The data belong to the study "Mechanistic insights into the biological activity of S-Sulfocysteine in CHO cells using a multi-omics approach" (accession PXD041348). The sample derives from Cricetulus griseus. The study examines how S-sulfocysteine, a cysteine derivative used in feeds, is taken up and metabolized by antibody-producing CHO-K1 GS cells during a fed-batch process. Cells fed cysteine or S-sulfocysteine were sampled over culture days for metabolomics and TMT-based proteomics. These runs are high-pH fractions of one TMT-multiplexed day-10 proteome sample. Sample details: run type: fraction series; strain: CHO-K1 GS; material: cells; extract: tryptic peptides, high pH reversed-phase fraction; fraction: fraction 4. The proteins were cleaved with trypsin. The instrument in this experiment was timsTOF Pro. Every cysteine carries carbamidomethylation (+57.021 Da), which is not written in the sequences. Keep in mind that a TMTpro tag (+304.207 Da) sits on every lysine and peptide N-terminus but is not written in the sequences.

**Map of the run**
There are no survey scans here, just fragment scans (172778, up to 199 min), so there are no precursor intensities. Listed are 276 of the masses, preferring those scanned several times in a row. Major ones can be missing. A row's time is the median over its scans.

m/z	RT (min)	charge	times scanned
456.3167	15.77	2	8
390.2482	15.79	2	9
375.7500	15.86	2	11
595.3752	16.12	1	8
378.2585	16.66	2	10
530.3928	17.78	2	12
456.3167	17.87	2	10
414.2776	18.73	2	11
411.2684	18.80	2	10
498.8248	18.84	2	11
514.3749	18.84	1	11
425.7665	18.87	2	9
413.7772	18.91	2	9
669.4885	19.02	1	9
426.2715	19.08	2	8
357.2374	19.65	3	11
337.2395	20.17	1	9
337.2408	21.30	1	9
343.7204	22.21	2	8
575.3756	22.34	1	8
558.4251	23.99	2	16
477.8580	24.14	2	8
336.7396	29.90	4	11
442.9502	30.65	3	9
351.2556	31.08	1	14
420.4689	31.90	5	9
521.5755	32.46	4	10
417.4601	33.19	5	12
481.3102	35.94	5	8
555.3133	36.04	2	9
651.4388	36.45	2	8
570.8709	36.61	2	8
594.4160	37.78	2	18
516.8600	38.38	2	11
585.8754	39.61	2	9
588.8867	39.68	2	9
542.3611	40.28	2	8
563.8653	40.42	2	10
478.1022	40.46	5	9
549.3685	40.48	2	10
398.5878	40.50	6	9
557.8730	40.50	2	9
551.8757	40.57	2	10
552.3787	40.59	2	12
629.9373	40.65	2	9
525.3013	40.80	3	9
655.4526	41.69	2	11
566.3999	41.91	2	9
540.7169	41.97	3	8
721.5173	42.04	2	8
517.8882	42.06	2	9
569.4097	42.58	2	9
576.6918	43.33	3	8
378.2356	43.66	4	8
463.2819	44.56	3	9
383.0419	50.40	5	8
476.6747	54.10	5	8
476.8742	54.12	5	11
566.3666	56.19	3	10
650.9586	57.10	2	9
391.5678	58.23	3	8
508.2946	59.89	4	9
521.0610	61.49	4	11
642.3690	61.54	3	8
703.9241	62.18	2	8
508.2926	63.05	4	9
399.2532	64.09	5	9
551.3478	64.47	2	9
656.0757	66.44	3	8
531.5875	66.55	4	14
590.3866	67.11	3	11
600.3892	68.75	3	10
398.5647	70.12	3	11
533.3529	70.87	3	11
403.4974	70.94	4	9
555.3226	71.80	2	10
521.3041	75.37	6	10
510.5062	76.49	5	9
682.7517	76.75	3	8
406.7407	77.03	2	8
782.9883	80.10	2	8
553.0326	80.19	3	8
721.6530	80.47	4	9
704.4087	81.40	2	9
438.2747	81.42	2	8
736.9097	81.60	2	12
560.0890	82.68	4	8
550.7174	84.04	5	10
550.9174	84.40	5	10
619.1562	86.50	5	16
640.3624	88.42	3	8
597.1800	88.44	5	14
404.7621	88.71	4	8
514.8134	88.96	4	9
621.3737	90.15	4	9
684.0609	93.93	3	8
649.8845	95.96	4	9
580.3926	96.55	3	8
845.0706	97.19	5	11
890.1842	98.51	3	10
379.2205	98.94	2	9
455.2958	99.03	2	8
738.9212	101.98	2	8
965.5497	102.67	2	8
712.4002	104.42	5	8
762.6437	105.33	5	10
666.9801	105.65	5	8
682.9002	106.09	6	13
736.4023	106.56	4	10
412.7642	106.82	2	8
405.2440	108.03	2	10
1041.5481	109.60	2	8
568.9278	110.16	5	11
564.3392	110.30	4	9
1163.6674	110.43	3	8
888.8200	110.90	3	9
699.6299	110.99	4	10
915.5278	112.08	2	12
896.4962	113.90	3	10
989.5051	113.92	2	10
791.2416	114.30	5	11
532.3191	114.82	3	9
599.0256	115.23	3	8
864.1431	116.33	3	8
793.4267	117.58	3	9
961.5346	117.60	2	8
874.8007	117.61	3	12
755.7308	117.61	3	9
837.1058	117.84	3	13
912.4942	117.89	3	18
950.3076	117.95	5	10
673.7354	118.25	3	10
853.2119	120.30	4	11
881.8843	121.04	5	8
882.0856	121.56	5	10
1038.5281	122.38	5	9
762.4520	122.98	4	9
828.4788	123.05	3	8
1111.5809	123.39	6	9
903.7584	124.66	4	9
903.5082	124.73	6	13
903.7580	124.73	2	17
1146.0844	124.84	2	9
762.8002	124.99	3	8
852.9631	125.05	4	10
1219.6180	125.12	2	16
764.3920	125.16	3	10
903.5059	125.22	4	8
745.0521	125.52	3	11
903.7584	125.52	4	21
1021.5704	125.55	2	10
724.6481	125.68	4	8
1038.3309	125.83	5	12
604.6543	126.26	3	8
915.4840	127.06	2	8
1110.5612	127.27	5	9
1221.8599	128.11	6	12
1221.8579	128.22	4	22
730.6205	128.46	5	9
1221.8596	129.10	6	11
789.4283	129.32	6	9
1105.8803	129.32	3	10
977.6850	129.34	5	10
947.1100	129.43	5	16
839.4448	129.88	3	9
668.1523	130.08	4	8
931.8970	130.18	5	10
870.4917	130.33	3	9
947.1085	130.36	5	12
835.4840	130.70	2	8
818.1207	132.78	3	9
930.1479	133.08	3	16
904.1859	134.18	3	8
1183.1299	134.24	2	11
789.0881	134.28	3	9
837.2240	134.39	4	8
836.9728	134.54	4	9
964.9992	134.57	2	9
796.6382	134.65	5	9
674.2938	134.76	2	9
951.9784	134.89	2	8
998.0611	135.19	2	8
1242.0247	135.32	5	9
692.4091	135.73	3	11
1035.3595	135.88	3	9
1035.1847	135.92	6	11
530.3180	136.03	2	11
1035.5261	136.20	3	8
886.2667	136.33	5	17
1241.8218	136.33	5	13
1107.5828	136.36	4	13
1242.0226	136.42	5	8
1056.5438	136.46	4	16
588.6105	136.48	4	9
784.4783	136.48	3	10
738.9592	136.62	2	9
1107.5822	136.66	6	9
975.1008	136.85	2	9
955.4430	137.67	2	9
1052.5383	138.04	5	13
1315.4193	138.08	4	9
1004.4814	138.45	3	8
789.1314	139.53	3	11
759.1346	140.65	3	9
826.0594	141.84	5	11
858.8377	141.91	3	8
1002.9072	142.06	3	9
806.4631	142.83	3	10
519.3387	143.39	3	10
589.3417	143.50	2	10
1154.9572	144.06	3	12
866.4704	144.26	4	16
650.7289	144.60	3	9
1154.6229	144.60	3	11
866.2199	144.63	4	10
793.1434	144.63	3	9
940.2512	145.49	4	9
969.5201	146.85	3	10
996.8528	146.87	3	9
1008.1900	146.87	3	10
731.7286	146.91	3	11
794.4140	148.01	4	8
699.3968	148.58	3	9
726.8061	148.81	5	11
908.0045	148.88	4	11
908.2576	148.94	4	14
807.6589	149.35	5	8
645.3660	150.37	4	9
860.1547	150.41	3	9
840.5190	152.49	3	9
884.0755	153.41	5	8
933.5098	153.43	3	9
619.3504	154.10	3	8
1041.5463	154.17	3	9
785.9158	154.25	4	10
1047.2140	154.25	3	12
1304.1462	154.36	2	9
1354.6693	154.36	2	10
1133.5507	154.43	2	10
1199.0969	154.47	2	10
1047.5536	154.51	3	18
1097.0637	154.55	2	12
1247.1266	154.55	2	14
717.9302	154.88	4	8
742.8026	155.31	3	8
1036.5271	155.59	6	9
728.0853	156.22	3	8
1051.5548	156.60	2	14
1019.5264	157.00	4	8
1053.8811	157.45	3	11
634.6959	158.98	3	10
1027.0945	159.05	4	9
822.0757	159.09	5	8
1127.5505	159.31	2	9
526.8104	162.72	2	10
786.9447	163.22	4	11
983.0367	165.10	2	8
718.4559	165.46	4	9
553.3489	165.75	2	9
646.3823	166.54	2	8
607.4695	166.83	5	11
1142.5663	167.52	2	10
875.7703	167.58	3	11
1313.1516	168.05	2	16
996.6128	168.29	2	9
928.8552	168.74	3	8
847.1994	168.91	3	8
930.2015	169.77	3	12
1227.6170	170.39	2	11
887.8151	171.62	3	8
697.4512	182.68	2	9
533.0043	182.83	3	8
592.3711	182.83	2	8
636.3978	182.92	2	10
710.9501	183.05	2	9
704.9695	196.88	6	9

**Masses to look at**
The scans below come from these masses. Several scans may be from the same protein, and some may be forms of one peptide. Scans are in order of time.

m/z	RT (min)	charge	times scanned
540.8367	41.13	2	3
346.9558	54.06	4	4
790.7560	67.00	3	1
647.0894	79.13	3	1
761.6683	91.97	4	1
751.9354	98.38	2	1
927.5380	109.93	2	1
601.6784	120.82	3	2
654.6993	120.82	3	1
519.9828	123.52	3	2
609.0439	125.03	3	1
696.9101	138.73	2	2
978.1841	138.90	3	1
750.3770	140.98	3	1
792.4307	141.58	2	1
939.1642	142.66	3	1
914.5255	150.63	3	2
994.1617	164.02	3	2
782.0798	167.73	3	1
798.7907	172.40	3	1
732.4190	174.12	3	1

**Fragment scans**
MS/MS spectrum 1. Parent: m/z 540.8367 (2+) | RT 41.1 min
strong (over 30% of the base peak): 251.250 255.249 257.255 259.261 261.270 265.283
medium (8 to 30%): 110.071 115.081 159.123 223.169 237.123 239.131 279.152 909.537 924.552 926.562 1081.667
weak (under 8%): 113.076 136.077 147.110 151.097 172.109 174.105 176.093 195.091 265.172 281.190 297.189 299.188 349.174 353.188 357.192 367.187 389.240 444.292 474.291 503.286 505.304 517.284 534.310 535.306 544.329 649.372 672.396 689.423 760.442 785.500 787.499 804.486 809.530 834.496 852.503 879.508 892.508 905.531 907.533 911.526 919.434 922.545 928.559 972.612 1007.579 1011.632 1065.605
Peak identities: none
Suggested sequence: unknown

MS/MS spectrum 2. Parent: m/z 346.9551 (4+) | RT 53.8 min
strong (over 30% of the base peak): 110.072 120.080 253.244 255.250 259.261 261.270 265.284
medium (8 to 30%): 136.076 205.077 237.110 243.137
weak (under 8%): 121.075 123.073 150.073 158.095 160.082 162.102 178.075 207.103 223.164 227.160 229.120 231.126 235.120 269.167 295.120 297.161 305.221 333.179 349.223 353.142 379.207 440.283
Peak identities: none
Suggested sequence: no confident match

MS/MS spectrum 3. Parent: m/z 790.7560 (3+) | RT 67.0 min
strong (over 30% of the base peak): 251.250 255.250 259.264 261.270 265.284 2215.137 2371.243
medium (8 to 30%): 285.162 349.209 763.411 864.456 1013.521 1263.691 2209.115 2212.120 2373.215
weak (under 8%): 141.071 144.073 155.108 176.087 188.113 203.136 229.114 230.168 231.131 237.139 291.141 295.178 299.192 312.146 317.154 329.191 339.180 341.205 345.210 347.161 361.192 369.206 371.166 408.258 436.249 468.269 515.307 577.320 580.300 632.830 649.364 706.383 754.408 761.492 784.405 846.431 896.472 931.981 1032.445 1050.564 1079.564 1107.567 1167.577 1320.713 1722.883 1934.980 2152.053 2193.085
Peak identities:
y(3)+	329.191
a(1)+	408.258
b(1)+	436.249
b(4)+	649.364
b(5)+	706.383
y(4)+	761.492
b(6)+	763.411
b(7)-H2O+	846.431
b(7)+	864.456
b(9)+	1050.564
b(10)+	1107.567
y(9)+	1263.691
y(10)+	1320.713
y(18)+	1934.980
Suggested sequence: MAAAGGTVSGPSSACKPGR
P(correct): 90%

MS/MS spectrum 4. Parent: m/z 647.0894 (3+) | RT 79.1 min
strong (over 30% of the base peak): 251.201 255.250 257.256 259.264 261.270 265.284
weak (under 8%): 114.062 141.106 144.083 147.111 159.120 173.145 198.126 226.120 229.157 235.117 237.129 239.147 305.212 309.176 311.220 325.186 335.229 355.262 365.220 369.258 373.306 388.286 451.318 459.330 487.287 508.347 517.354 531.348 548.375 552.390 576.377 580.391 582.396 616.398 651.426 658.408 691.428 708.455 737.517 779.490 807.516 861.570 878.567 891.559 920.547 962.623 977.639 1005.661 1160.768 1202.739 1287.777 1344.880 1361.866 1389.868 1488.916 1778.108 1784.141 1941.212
Peak identities:
whole tag	305.212
b(1)++	369.258
y(1)+	451.318
b(4)++	531.348
b(6)++	616.398
y(3)+	651.426
y(4)-NH3+	691.428
y(4)+	708.455
b(1)+	737.517
y(5)+	779.490
y(6)+	878.567
b(3)+	962.623
y(7)+	977.639
b(5)+	1160.768
y(9)+	1202.739
a(8)+	1361.866
b(8)+	1389.868
b(9)+	1488.916
Suggested sequence: KPQVVAGTVK
P(correct): 90%

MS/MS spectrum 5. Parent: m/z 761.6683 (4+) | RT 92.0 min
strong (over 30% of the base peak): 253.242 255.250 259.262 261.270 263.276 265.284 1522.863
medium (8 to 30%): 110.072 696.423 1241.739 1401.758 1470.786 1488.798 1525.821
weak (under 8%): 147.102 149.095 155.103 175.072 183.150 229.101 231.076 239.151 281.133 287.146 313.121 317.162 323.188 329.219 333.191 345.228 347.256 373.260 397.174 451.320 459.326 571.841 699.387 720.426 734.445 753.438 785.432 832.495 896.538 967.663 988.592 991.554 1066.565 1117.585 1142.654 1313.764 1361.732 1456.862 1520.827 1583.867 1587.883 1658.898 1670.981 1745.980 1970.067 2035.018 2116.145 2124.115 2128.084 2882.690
Peak identities:
y(1)+	451.320
b(6)++	571.841
y(4)+	696.423
b(10)-H2O++	785.432
y(6)+	896.538
b(6)+	1142.654
b(7)+	1241.739
b(8)+	1401.758
b(9)-H2O+	1470.786
b(9)+	1488.798
b(10)+	1587.883
b(11)+	1658.898
b(15)+	2035.018
Suggested sequence: KGSSSSVCSVASSSDISLGSTK
P(correct): 90%

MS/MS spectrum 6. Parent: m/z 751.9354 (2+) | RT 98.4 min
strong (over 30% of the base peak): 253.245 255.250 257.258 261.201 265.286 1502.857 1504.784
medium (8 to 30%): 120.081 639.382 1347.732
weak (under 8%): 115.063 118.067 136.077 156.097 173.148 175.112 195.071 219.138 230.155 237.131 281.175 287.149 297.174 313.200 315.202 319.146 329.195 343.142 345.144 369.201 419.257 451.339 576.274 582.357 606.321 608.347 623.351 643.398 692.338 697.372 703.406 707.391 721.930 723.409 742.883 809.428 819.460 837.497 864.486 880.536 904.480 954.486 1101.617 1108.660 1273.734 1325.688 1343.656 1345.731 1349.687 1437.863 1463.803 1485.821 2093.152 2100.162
Peak identities:
F immonium	120.081
b(1)+	419.257
y(2)+	582.357
b(3)-NH3+	606.321
b(3)+	623.351
y(3)+	639.382
b(5)+	864.486
y(5)+	880.536
b(6)-NH3+	904.480
prec+	1502.857
Suggested sequence: NGFQIGMK
P(correct): 25%
Alternatives: none of these - 75%

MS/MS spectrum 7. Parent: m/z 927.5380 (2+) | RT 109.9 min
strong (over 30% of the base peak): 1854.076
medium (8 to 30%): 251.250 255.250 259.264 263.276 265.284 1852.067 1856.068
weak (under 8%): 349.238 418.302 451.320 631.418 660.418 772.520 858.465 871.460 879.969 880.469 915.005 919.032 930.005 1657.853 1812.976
Peak identities:
b(1)+	418.302
y(1)+	451.320
b(4)+	772.520
prec-NH3++	919.032
prec+	1854.076
Suggested sequence: LLQLSCNGNVK
P(correct): 90%

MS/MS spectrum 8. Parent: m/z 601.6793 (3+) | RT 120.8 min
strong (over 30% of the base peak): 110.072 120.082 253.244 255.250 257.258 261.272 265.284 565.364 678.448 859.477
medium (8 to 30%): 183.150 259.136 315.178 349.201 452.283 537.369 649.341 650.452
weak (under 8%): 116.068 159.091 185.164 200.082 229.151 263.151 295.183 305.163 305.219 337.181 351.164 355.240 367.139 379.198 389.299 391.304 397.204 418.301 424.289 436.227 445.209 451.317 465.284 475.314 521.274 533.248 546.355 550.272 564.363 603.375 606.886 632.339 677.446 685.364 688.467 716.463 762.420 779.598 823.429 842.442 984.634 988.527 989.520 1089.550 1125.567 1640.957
Peak identities:
H immonium	110.072
F immonium	120.082
y(2)-NH3+	305.163
a(1)+	424.289
y(3)+	436.227
b(1)+	452.283
y(4)-NH3+	533.248
a(2)+	537.369
y(4)+	550.272
b(2)+	565.364
y(5)+	649.341
a(3)+	650.452
b(3)+	678.448
int PIVNNF	685.364
y(6)+	762.420
y(7)-NH3+	842.442
y(7)+	859.477
y(8)+	988.527
y(9)+	1125.567
Suggested sequence: FLLHEPIVNNFR
P(correct): 99%

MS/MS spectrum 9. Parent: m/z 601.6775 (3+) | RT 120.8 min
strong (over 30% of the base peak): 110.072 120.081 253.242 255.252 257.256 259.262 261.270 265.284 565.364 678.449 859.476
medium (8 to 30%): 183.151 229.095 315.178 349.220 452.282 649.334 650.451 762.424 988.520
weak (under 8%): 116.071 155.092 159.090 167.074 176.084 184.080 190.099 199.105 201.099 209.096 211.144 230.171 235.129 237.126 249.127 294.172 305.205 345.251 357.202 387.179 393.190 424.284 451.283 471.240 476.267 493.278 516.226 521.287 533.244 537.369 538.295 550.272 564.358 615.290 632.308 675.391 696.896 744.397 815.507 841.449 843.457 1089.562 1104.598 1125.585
The same precursor as scan 8 and at about the same time. The peaks in common include scan 8's b(2)+, b(3)+, y(4)+, y(5)+, y(6)+, y(7)+, y(8)+ and y(9)+.
Peak identities:
H immonium	110.072
F immonium	120.081
int PI	211.144
a(1)+	424.284
b(1)+	452.282
int LLHE	493.278
y(4)-NH3+	533.244
a(2)+	537.369
int PIVNN	538.295
y(4)+	550.272
b(2)+	565.364
y(5)-NH3+	632.308
y(5)+	649.334
a(3)+	650.451
b(9)-H2O++	675.391
b(3)+	678.449
y(6)+	762.424
b(4)+	815.507
y(7)+	859.476
y(8)+	988.520
y(9)+	1125.585
Suggested sequence: FLLHEPIVNNFR
P(correct): 99%

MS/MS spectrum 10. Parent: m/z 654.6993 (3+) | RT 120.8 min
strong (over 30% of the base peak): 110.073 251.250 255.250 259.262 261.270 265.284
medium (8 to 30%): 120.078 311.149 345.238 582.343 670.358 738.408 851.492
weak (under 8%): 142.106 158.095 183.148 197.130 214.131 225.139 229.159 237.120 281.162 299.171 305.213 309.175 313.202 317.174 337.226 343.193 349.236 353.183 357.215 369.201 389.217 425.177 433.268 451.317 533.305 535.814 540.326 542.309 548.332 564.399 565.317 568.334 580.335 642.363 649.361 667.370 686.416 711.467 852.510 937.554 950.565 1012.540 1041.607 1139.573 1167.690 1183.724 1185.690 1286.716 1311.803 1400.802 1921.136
Peak identities:
F immonium	120.078
y(1)-NH3+	158.095
y(2)-H2O+	214.131
whole tag	305.213
b(1)+	433.268
y(5)-NH3+	565.317
b(2)+	580.335
y(5)+	582.343
b(3)-H2O+	649.361
b(3)+	667.370
b(4)+	738.408
b(5)+	851.492
b(6)+	950.565
y(9)+	1012.540
Suggested sequence: QFSALVPAFDPRPGR
P(correct): 90%

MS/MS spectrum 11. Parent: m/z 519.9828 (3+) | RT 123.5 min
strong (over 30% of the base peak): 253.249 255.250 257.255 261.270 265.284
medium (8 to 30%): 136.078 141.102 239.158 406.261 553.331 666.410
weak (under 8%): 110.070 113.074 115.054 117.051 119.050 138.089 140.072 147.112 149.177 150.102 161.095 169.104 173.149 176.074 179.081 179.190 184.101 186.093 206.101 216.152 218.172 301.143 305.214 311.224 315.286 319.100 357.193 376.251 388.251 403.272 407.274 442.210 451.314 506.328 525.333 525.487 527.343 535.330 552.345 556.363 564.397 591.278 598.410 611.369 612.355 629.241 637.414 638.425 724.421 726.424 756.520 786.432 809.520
Peak identities:
whole tag	305.214
b(1)+	406.261
y(1)+	451.314
a(2)+	525.333
b(2)-H2O+	535.330
b(2)+	553.331
a(3)+	638.425
b(3)+	666.410
y(3)+	724.421
Suggested sequence: TFLPALCK
P(correct): 90%

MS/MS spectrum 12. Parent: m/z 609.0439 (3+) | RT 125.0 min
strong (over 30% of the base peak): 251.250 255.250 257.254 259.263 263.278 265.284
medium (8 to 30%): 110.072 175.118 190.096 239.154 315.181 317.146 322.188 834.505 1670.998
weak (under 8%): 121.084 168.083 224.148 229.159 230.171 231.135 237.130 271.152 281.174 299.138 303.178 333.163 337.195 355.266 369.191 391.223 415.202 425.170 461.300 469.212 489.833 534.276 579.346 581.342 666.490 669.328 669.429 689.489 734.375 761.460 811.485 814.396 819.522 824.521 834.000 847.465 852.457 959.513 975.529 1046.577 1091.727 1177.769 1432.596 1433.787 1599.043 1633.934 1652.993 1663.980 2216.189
Peak identities:
y(1)+	175.118
y(2)+	322.188
b(3)++	489.833
y(4)+	534.276
y(6)+	734.375
y(7)+	847.465
y(8)+	975.529
b(4)+	1091.727
Suggested sequence: KLQLSLPDFR
P(correct): 90%

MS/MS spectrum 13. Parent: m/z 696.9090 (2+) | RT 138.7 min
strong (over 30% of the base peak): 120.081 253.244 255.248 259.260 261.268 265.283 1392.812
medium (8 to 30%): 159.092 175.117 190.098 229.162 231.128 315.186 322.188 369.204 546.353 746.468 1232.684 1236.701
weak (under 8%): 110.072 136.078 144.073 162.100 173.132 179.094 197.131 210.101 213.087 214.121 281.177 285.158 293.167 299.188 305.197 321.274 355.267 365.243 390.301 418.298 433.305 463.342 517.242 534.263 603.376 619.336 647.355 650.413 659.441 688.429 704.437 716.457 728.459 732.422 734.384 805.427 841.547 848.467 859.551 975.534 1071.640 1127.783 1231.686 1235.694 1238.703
Relative to scan 12, this peptide measures about 432.31 Da lighter. The peaks in common include that scan's y(1)+, y(2)+, y(4)+, y(6)+ and y(8)+.
Peak identities:
F immonium	120.081
y(1)+	175.117
y(2)+	322.188
a(1)+	390.301
b(1)+	418.298
y(4)-NH3+	517.242
y(4)+	534.263
b(2)+	546.353
y(5)+	647.355
b(3)+	659.441
b(4)-H2O+	728.459
y(6)+	734.384
b(4)+	746.468
b(5)-H2O+	841.547
b(5)+	859.551
y(8)+	975.534
b(7)+	1071.640
prec+	1392.812
Suggested sequence: LQLSLPDFR
P(correct): 99%

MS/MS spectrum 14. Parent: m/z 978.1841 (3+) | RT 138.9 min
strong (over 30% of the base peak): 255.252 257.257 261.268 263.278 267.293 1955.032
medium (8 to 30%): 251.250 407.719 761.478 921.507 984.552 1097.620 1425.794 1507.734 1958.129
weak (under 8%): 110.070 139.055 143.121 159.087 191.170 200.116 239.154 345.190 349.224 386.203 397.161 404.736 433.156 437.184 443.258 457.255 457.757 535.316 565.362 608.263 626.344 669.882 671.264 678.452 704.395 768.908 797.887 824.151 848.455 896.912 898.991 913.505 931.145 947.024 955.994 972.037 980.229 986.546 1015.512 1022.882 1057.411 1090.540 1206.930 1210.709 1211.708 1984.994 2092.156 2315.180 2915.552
Peak identities:
H immonium	110.070
b(5)++	407.719
b(6)++	457.255
y(2)+	565.362
b(10)++	669.882
b(11)-H2O++	704.395
y(4)+	761.478
y(11)++	797.887
b(6)+	913.505
y(5)+	921.507
b(7)+	984.552
b(8)+	1097.620
b(9)+	1210.709
b(11)+	1425.794
y(10)+	1507.734
Suggested sequence: GHSEVVAILQSPGDWMCPVNK
P(correct): 99%

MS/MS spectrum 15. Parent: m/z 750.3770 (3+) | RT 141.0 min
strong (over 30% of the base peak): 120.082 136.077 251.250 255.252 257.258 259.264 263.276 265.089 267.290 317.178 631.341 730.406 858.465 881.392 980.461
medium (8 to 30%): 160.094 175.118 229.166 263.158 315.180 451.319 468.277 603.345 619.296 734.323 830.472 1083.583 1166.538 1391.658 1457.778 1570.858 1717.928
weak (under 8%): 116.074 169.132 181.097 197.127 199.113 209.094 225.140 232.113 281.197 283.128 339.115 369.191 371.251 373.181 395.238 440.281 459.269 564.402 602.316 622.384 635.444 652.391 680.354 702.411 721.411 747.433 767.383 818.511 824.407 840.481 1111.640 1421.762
Peak identities:
F immonium	120.082
Y immonium	136.077
y(1)+	175.118
a(1)+	440.281
y(4)+	459.269
b(1)+	468.277
a(2)+	603.345
y(5)+	619.296
b(2)+	631.341
a(3)+	702.411
b(3)+	730.406
y(6)+	734.323
a(4)+	830.472
b(4)+	858.465
y(7)+	881.392
y(8)+	980.461
b(6)+	1083.583
y(9)+	1166.538
y(11)+	1391.658
Suggested sequence: YYVQPQWVFDCVNAR
P(correct): 99%
Probable second peptide in the scan: DPYSGQSVSLFQALK, 3+, precursor 750.09. Ions: y(1)+ 451.319, y(2)+ 564.402, y(3)+ 635.444, b(3)+ 680.354, b(4)+ 767.383, b(5)+ 824.407

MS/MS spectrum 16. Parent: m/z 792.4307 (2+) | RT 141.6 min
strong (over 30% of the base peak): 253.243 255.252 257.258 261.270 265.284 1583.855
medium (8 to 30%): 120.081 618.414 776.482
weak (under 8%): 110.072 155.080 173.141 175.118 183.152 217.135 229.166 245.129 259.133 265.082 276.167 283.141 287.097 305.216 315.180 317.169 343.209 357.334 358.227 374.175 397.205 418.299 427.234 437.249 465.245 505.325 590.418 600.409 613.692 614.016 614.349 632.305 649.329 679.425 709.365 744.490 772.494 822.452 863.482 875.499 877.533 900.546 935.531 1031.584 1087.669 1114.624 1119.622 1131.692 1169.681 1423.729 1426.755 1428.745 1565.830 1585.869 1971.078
Peak identities:
F immonium	120.081
y(1)+	175.118
y(2)+	276.167
whole tag	305.216
a(1)+	437.249
b(1)+	465.245
y(5)-NH3+	632.305
y(5)+	649.329
b(3)+	709.365
b(4)+	822.452
y(7)+	875.499
b(5)+	935.531
y(9)+	1119.622
prec+	1583.855
Suggested sequence: CPFLIPFETR
P(correct): 90%

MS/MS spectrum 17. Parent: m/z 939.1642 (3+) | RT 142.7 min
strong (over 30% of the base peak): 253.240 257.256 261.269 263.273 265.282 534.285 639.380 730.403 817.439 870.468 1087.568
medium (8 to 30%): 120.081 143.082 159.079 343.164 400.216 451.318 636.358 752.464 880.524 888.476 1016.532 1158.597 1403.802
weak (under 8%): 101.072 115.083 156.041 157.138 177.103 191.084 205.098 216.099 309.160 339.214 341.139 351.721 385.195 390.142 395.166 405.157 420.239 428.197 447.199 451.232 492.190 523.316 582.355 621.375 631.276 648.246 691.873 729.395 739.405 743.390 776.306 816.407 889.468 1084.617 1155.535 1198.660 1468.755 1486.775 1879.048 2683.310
Peak identities:
Q immonium	101.072
F immonium	120.081
int AA	143.082
int GF-CO	177.103
int GF	205.098
int QS	216.099
int SMNG	390.142
int AIQS	400.216
b(1)+	420.239
int NGFQ	447.199
y(1)+	451.318
b(2)+	534.285
y(2)+	582.355
y(3)+	639.380
b(4)+	730.403
y(4)+	752.464
b(5)+	817.439
b(6)-H2O+	870.468
y(5)+	880.524
b(6)+	888.476
b(7)+	1016.532
y(7)+	1084.617
b(8)+	1087.568
b(9)+	1158.597
y(8)+	1198.660
b(12)-H2O+	1468.755
b(12)+	1486.775
Suggested sequence: DNPVSAQAAIQSMNGFQIGMK
P(correct): 99%

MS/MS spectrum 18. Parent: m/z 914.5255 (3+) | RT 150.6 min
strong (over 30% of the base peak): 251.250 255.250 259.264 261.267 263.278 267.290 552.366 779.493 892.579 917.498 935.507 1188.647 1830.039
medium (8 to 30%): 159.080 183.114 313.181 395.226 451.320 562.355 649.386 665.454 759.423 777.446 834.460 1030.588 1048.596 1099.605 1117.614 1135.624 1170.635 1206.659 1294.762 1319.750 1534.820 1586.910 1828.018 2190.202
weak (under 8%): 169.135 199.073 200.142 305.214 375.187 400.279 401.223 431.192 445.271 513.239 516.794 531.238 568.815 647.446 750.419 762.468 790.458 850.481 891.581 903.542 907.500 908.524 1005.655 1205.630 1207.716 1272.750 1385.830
Peak identities:
whole tag	305.214
y(1)+	451.320
y(2)+	552.366
b(3)+	562.355
y(3)-H2O+	647.446
b(4)+	649.386
y(3)+	665.454
b(5)-H2O+	759.423
y(4)-NH3+	762.468
b(5)+	777.446
y(4)+	779.493
b(6)+	834.460
y(5)+	892.579
prec-H2O+++	908.524
b(7)-H2O+	917.498
b(7)+	935.507
y(6)+	1005.655
b(8)-H2O+	1030.588
b(8)+	1048.596
b(9)-H2O+	1117.614
b(9)+	1135.624
b(10)-H2O+	1188.647
b(10)+	1206.659
y(8)+	1207.716
y(9)+	1294.762
b(11)+	1319.750
b(13)+	1534.820
b(19)+	2190.202
Suggested sequence: SGLSQGTISALQSSDILNLTK
P(correct): 99%

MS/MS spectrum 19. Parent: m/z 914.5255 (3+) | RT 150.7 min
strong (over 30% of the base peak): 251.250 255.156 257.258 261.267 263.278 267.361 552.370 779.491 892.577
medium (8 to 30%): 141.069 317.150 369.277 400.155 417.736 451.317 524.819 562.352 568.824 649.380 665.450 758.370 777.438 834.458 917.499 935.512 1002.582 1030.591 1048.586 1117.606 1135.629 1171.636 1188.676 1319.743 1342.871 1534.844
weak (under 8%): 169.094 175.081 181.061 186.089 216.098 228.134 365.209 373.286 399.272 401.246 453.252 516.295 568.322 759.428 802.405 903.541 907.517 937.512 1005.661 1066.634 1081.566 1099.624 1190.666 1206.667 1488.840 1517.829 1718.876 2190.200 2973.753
The same precursor as scan 18 and at about the same time. Shared peaks include that scan's b(13)+, b(19)+, y(1)+, y(2)+, y(3)+, y(4)+, y(5)+ and y(6)+.
Peak identities:
y(1)+	451.317
y(2)+	552.370
b(3)+	562.352
b(4)+	649.380
y(3)+	665.450
b(5)-H2O+	759.428
b(5)+	777.438
y(4)+	779.491
b(6)+	834.458
y(5)+	892.577
a(7)+	907.517
b(7)-H2O+	917.499
b(7)+	935.512
y(6)+	1005.661
b(8)-H2O+	1030.591
b(8)+	1048.586
b(9)-H2O+	1117.606
b(9)+	1135.629
b(10)-H2O+	1188.676
b(10)+	1206.667
b(11)+	1319.743
b(13)-NH3+	1517.829
b(13)+	1534.844
b(15)-H2O+	1718.876
b(19)+	2190.200
Suggested sequence: SGLSQGTISALQSSDILNLTK
P(correct): 99%

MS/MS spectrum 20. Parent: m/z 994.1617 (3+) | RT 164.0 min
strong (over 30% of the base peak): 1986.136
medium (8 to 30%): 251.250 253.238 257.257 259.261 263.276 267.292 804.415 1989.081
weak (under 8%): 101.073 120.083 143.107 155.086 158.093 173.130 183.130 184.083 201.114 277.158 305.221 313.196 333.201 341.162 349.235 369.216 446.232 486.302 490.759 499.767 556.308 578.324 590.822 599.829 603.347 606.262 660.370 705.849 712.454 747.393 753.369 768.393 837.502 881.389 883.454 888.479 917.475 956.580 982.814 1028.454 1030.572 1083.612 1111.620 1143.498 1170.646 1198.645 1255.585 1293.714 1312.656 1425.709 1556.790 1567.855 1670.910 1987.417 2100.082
Peak identities:
F immonium	120.083
y(1)-NH3+	158.093
y(4)+	446.232
b(3)+	603.347
y(5)+	606.262
b(4)+	660.370
b(5)+	747.393
b(6)+	804.415
y(7)+	881.389
b(7)-H2O+	883.454
y(8)+	1028.454
a(9)+	1083.612
b(9)+	1111.620
a(10)+	1170.646
b(10)+	1198.645
y(10)+	1255.585
b(11)-H2O+	1293.714
y(12)+	1425.709
b(18)+	2100.082
Suggested sequence: NPSGSGPPLSIEDLGLNFQFCPSSR
P(correct): 90%

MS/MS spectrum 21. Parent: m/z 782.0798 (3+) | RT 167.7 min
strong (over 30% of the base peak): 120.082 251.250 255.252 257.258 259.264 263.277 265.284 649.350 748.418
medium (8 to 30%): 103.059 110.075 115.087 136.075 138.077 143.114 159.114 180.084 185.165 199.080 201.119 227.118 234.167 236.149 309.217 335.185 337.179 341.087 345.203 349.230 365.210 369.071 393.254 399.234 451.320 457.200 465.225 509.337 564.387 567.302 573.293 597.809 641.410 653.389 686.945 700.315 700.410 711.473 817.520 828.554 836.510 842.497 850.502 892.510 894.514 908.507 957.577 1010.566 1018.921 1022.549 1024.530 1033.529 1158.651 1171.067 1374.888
Peak identities:
F immonium	120.082
b(4)+	649.350
b(5)+	748.418
y(7)+	908.507
y(8)+	1022.549
b(7)+	1024.530
Suggested sequence: ESGAVFEAGGLNCVLTFIR
P(correct): 90%

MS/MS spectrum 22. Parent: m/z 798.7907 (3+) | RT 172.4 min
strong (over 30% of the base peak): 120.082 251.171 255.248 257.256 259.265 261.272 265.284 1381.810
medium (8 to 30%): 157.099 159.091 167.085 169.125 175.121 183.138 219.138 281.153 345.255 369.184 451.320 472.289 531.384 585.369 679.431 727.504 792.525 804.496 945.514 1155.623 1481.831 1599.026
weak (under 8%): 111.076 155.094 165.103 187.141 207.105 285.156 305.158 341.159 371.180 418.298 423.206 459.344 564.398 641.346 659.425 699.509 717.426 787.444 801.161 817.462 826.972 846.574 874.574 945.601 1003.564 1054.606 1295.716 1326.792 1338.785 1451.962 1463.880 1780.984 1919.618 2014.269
Peak identities:
F immonium	120.082
y(1)+	175.121
b(1)+	418.298
y(4)+	472.289
b(2)+	531.384
y(5)+	585.369
a(4)+	699.509
b(4)+	727.504
y(7)+	817.462
a(5)+	846.574
b(5)+	874.574
y(8)+	945.514
b(6)+	945.601
Suggested sequence: LLPVFAQTFQQTMLPSIR
P(correct): 99%

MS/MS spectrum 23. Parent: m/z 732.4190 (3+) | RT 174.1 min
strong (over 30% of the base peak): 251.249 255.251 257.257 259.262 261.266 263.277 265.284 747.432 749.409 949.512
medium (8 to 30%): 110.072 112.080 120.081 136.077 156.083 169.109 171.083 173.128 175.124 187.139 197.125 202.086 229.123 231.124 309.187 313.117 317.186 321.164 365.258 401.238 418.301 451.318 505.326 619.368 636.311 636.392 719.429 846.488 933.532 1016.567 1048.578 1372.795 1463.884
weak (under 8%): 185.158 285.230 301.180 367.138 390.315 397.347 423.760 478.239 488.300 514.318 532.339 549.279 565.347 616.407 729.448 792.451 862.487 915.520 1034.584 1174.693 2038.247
Peak identities:
int VSTI	401.238
b(1)+	418.301
b(2)+	505.326
y(4)+	549.279
b(3)+	619.368
y(5)+	636.311
b(4)+	747.432
y(6)+	749.409
b(5)+	846.488
y(7)+	862.487
b(6)-H2O+	915.520
b(6)+	933.532
y(8)+	949.512
b(7)-H2O+	1016.567
b(7)+	1034.584
y(9)+	1048.578
Suggested sequence: LSNQVSTIVSLLSTLCR
P(correct): 99%

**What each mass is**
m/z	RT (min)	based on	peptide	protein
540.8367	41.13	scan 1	unassigned	-
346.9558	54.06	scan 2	unassigned	-
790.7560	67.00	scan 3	MAAAGGTVSGPSSACKPGR	E3 ubiquitin-protein ligase (A0A8C2N3Y1)
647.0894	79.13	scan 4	KPQVVAGTVK	Pes1
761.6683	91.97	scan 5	KGSSSSVCSVASSSDISLGSTK	E3 ubiquitin-protein ligase (A0A8C2N3Y1)
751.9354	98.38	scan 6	NGFQIGMK (only a guess)	Celf1, if the peptide is right
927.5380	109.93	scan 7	LLQLSCNGNVK	E3 ubiquitin-protein ligase (A0A8C2N3Y1)
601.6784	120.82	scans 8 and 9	FLLHEPIVNNFR	Pes1
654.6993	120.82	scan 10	QFSALVPAFDPRPGR	E3 ubiquitin-protein ligase (A0A8C2N3Y1)
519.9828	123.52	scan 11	TFLPALCK	E3 ubiquitin-protein ligase (A0A8C2N3Y1)
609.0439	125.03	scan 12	KLQLSLPDFR	Pes1
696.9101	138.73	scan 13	LQLSLPDFR	Pes1
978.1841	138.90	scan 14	GHSEVVAILQSPGDWMCPVNK	E3 ubiquitin-protein ligase (A0A8C2N3Y1)
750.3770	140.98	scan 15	YYVQPQWVFDCVNAR	Pes1
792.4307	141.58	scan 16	CPFLIPFETR	E3 ubiquitin-protein ligase (A0A8C2N3Y1)
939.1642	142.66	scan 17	DNPVSAQAAIQSMNGFQIGMK	Celf1
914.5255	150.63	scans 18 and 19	SGLSQGTISALQSSDILNLTK	E3 ubiquitin-protein ligase (A0A8C2N3Y1)
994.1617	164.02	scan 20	NPSGSGPPLSIEDLGLNFQFCPSSR	E3 ubiquitin-protein ligase (A0A8C2N3Y1)
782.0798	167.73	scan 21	ESGAVFEAGGLNCVLTFIR	E3 ubiquitin-protein ligase (A0A8C2N3Y1)
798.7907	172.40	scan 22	LLPVFAQTFQQTMLPSIR	E3 ubiquitin-protein ligase (A0A8C2N3Y1)
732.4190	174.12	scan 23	LSNQVSTIVSLLSTLCR	E3 ubiquitin-protein ligase (A0A8C2N3Y1)

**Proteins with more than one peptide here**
- Scans 3, 5, 7, 10, 11, 14, 16, 18, 19, 20, 21, 22 and 23: 12 peptides of E3 ubiquitin-protein ligase (A0A8C2N3Y1). These scans cover residues 52-59, 134-152, 240-258, 272-288, 471-491, 524-541, 1385-1406, 1773-1787, 1853-1863, 1964-1984, 2074-2083 and 2398-2422 of its 2613 residues.
- Scans 4, 8, 9, 12, 13 and 15: 5 peptides of Pescadillo homolog (Pes1, A0A9J7EZ23). These scans cover residues 26-35, 72-83, 390-404 and 509-518 of its 589 residues.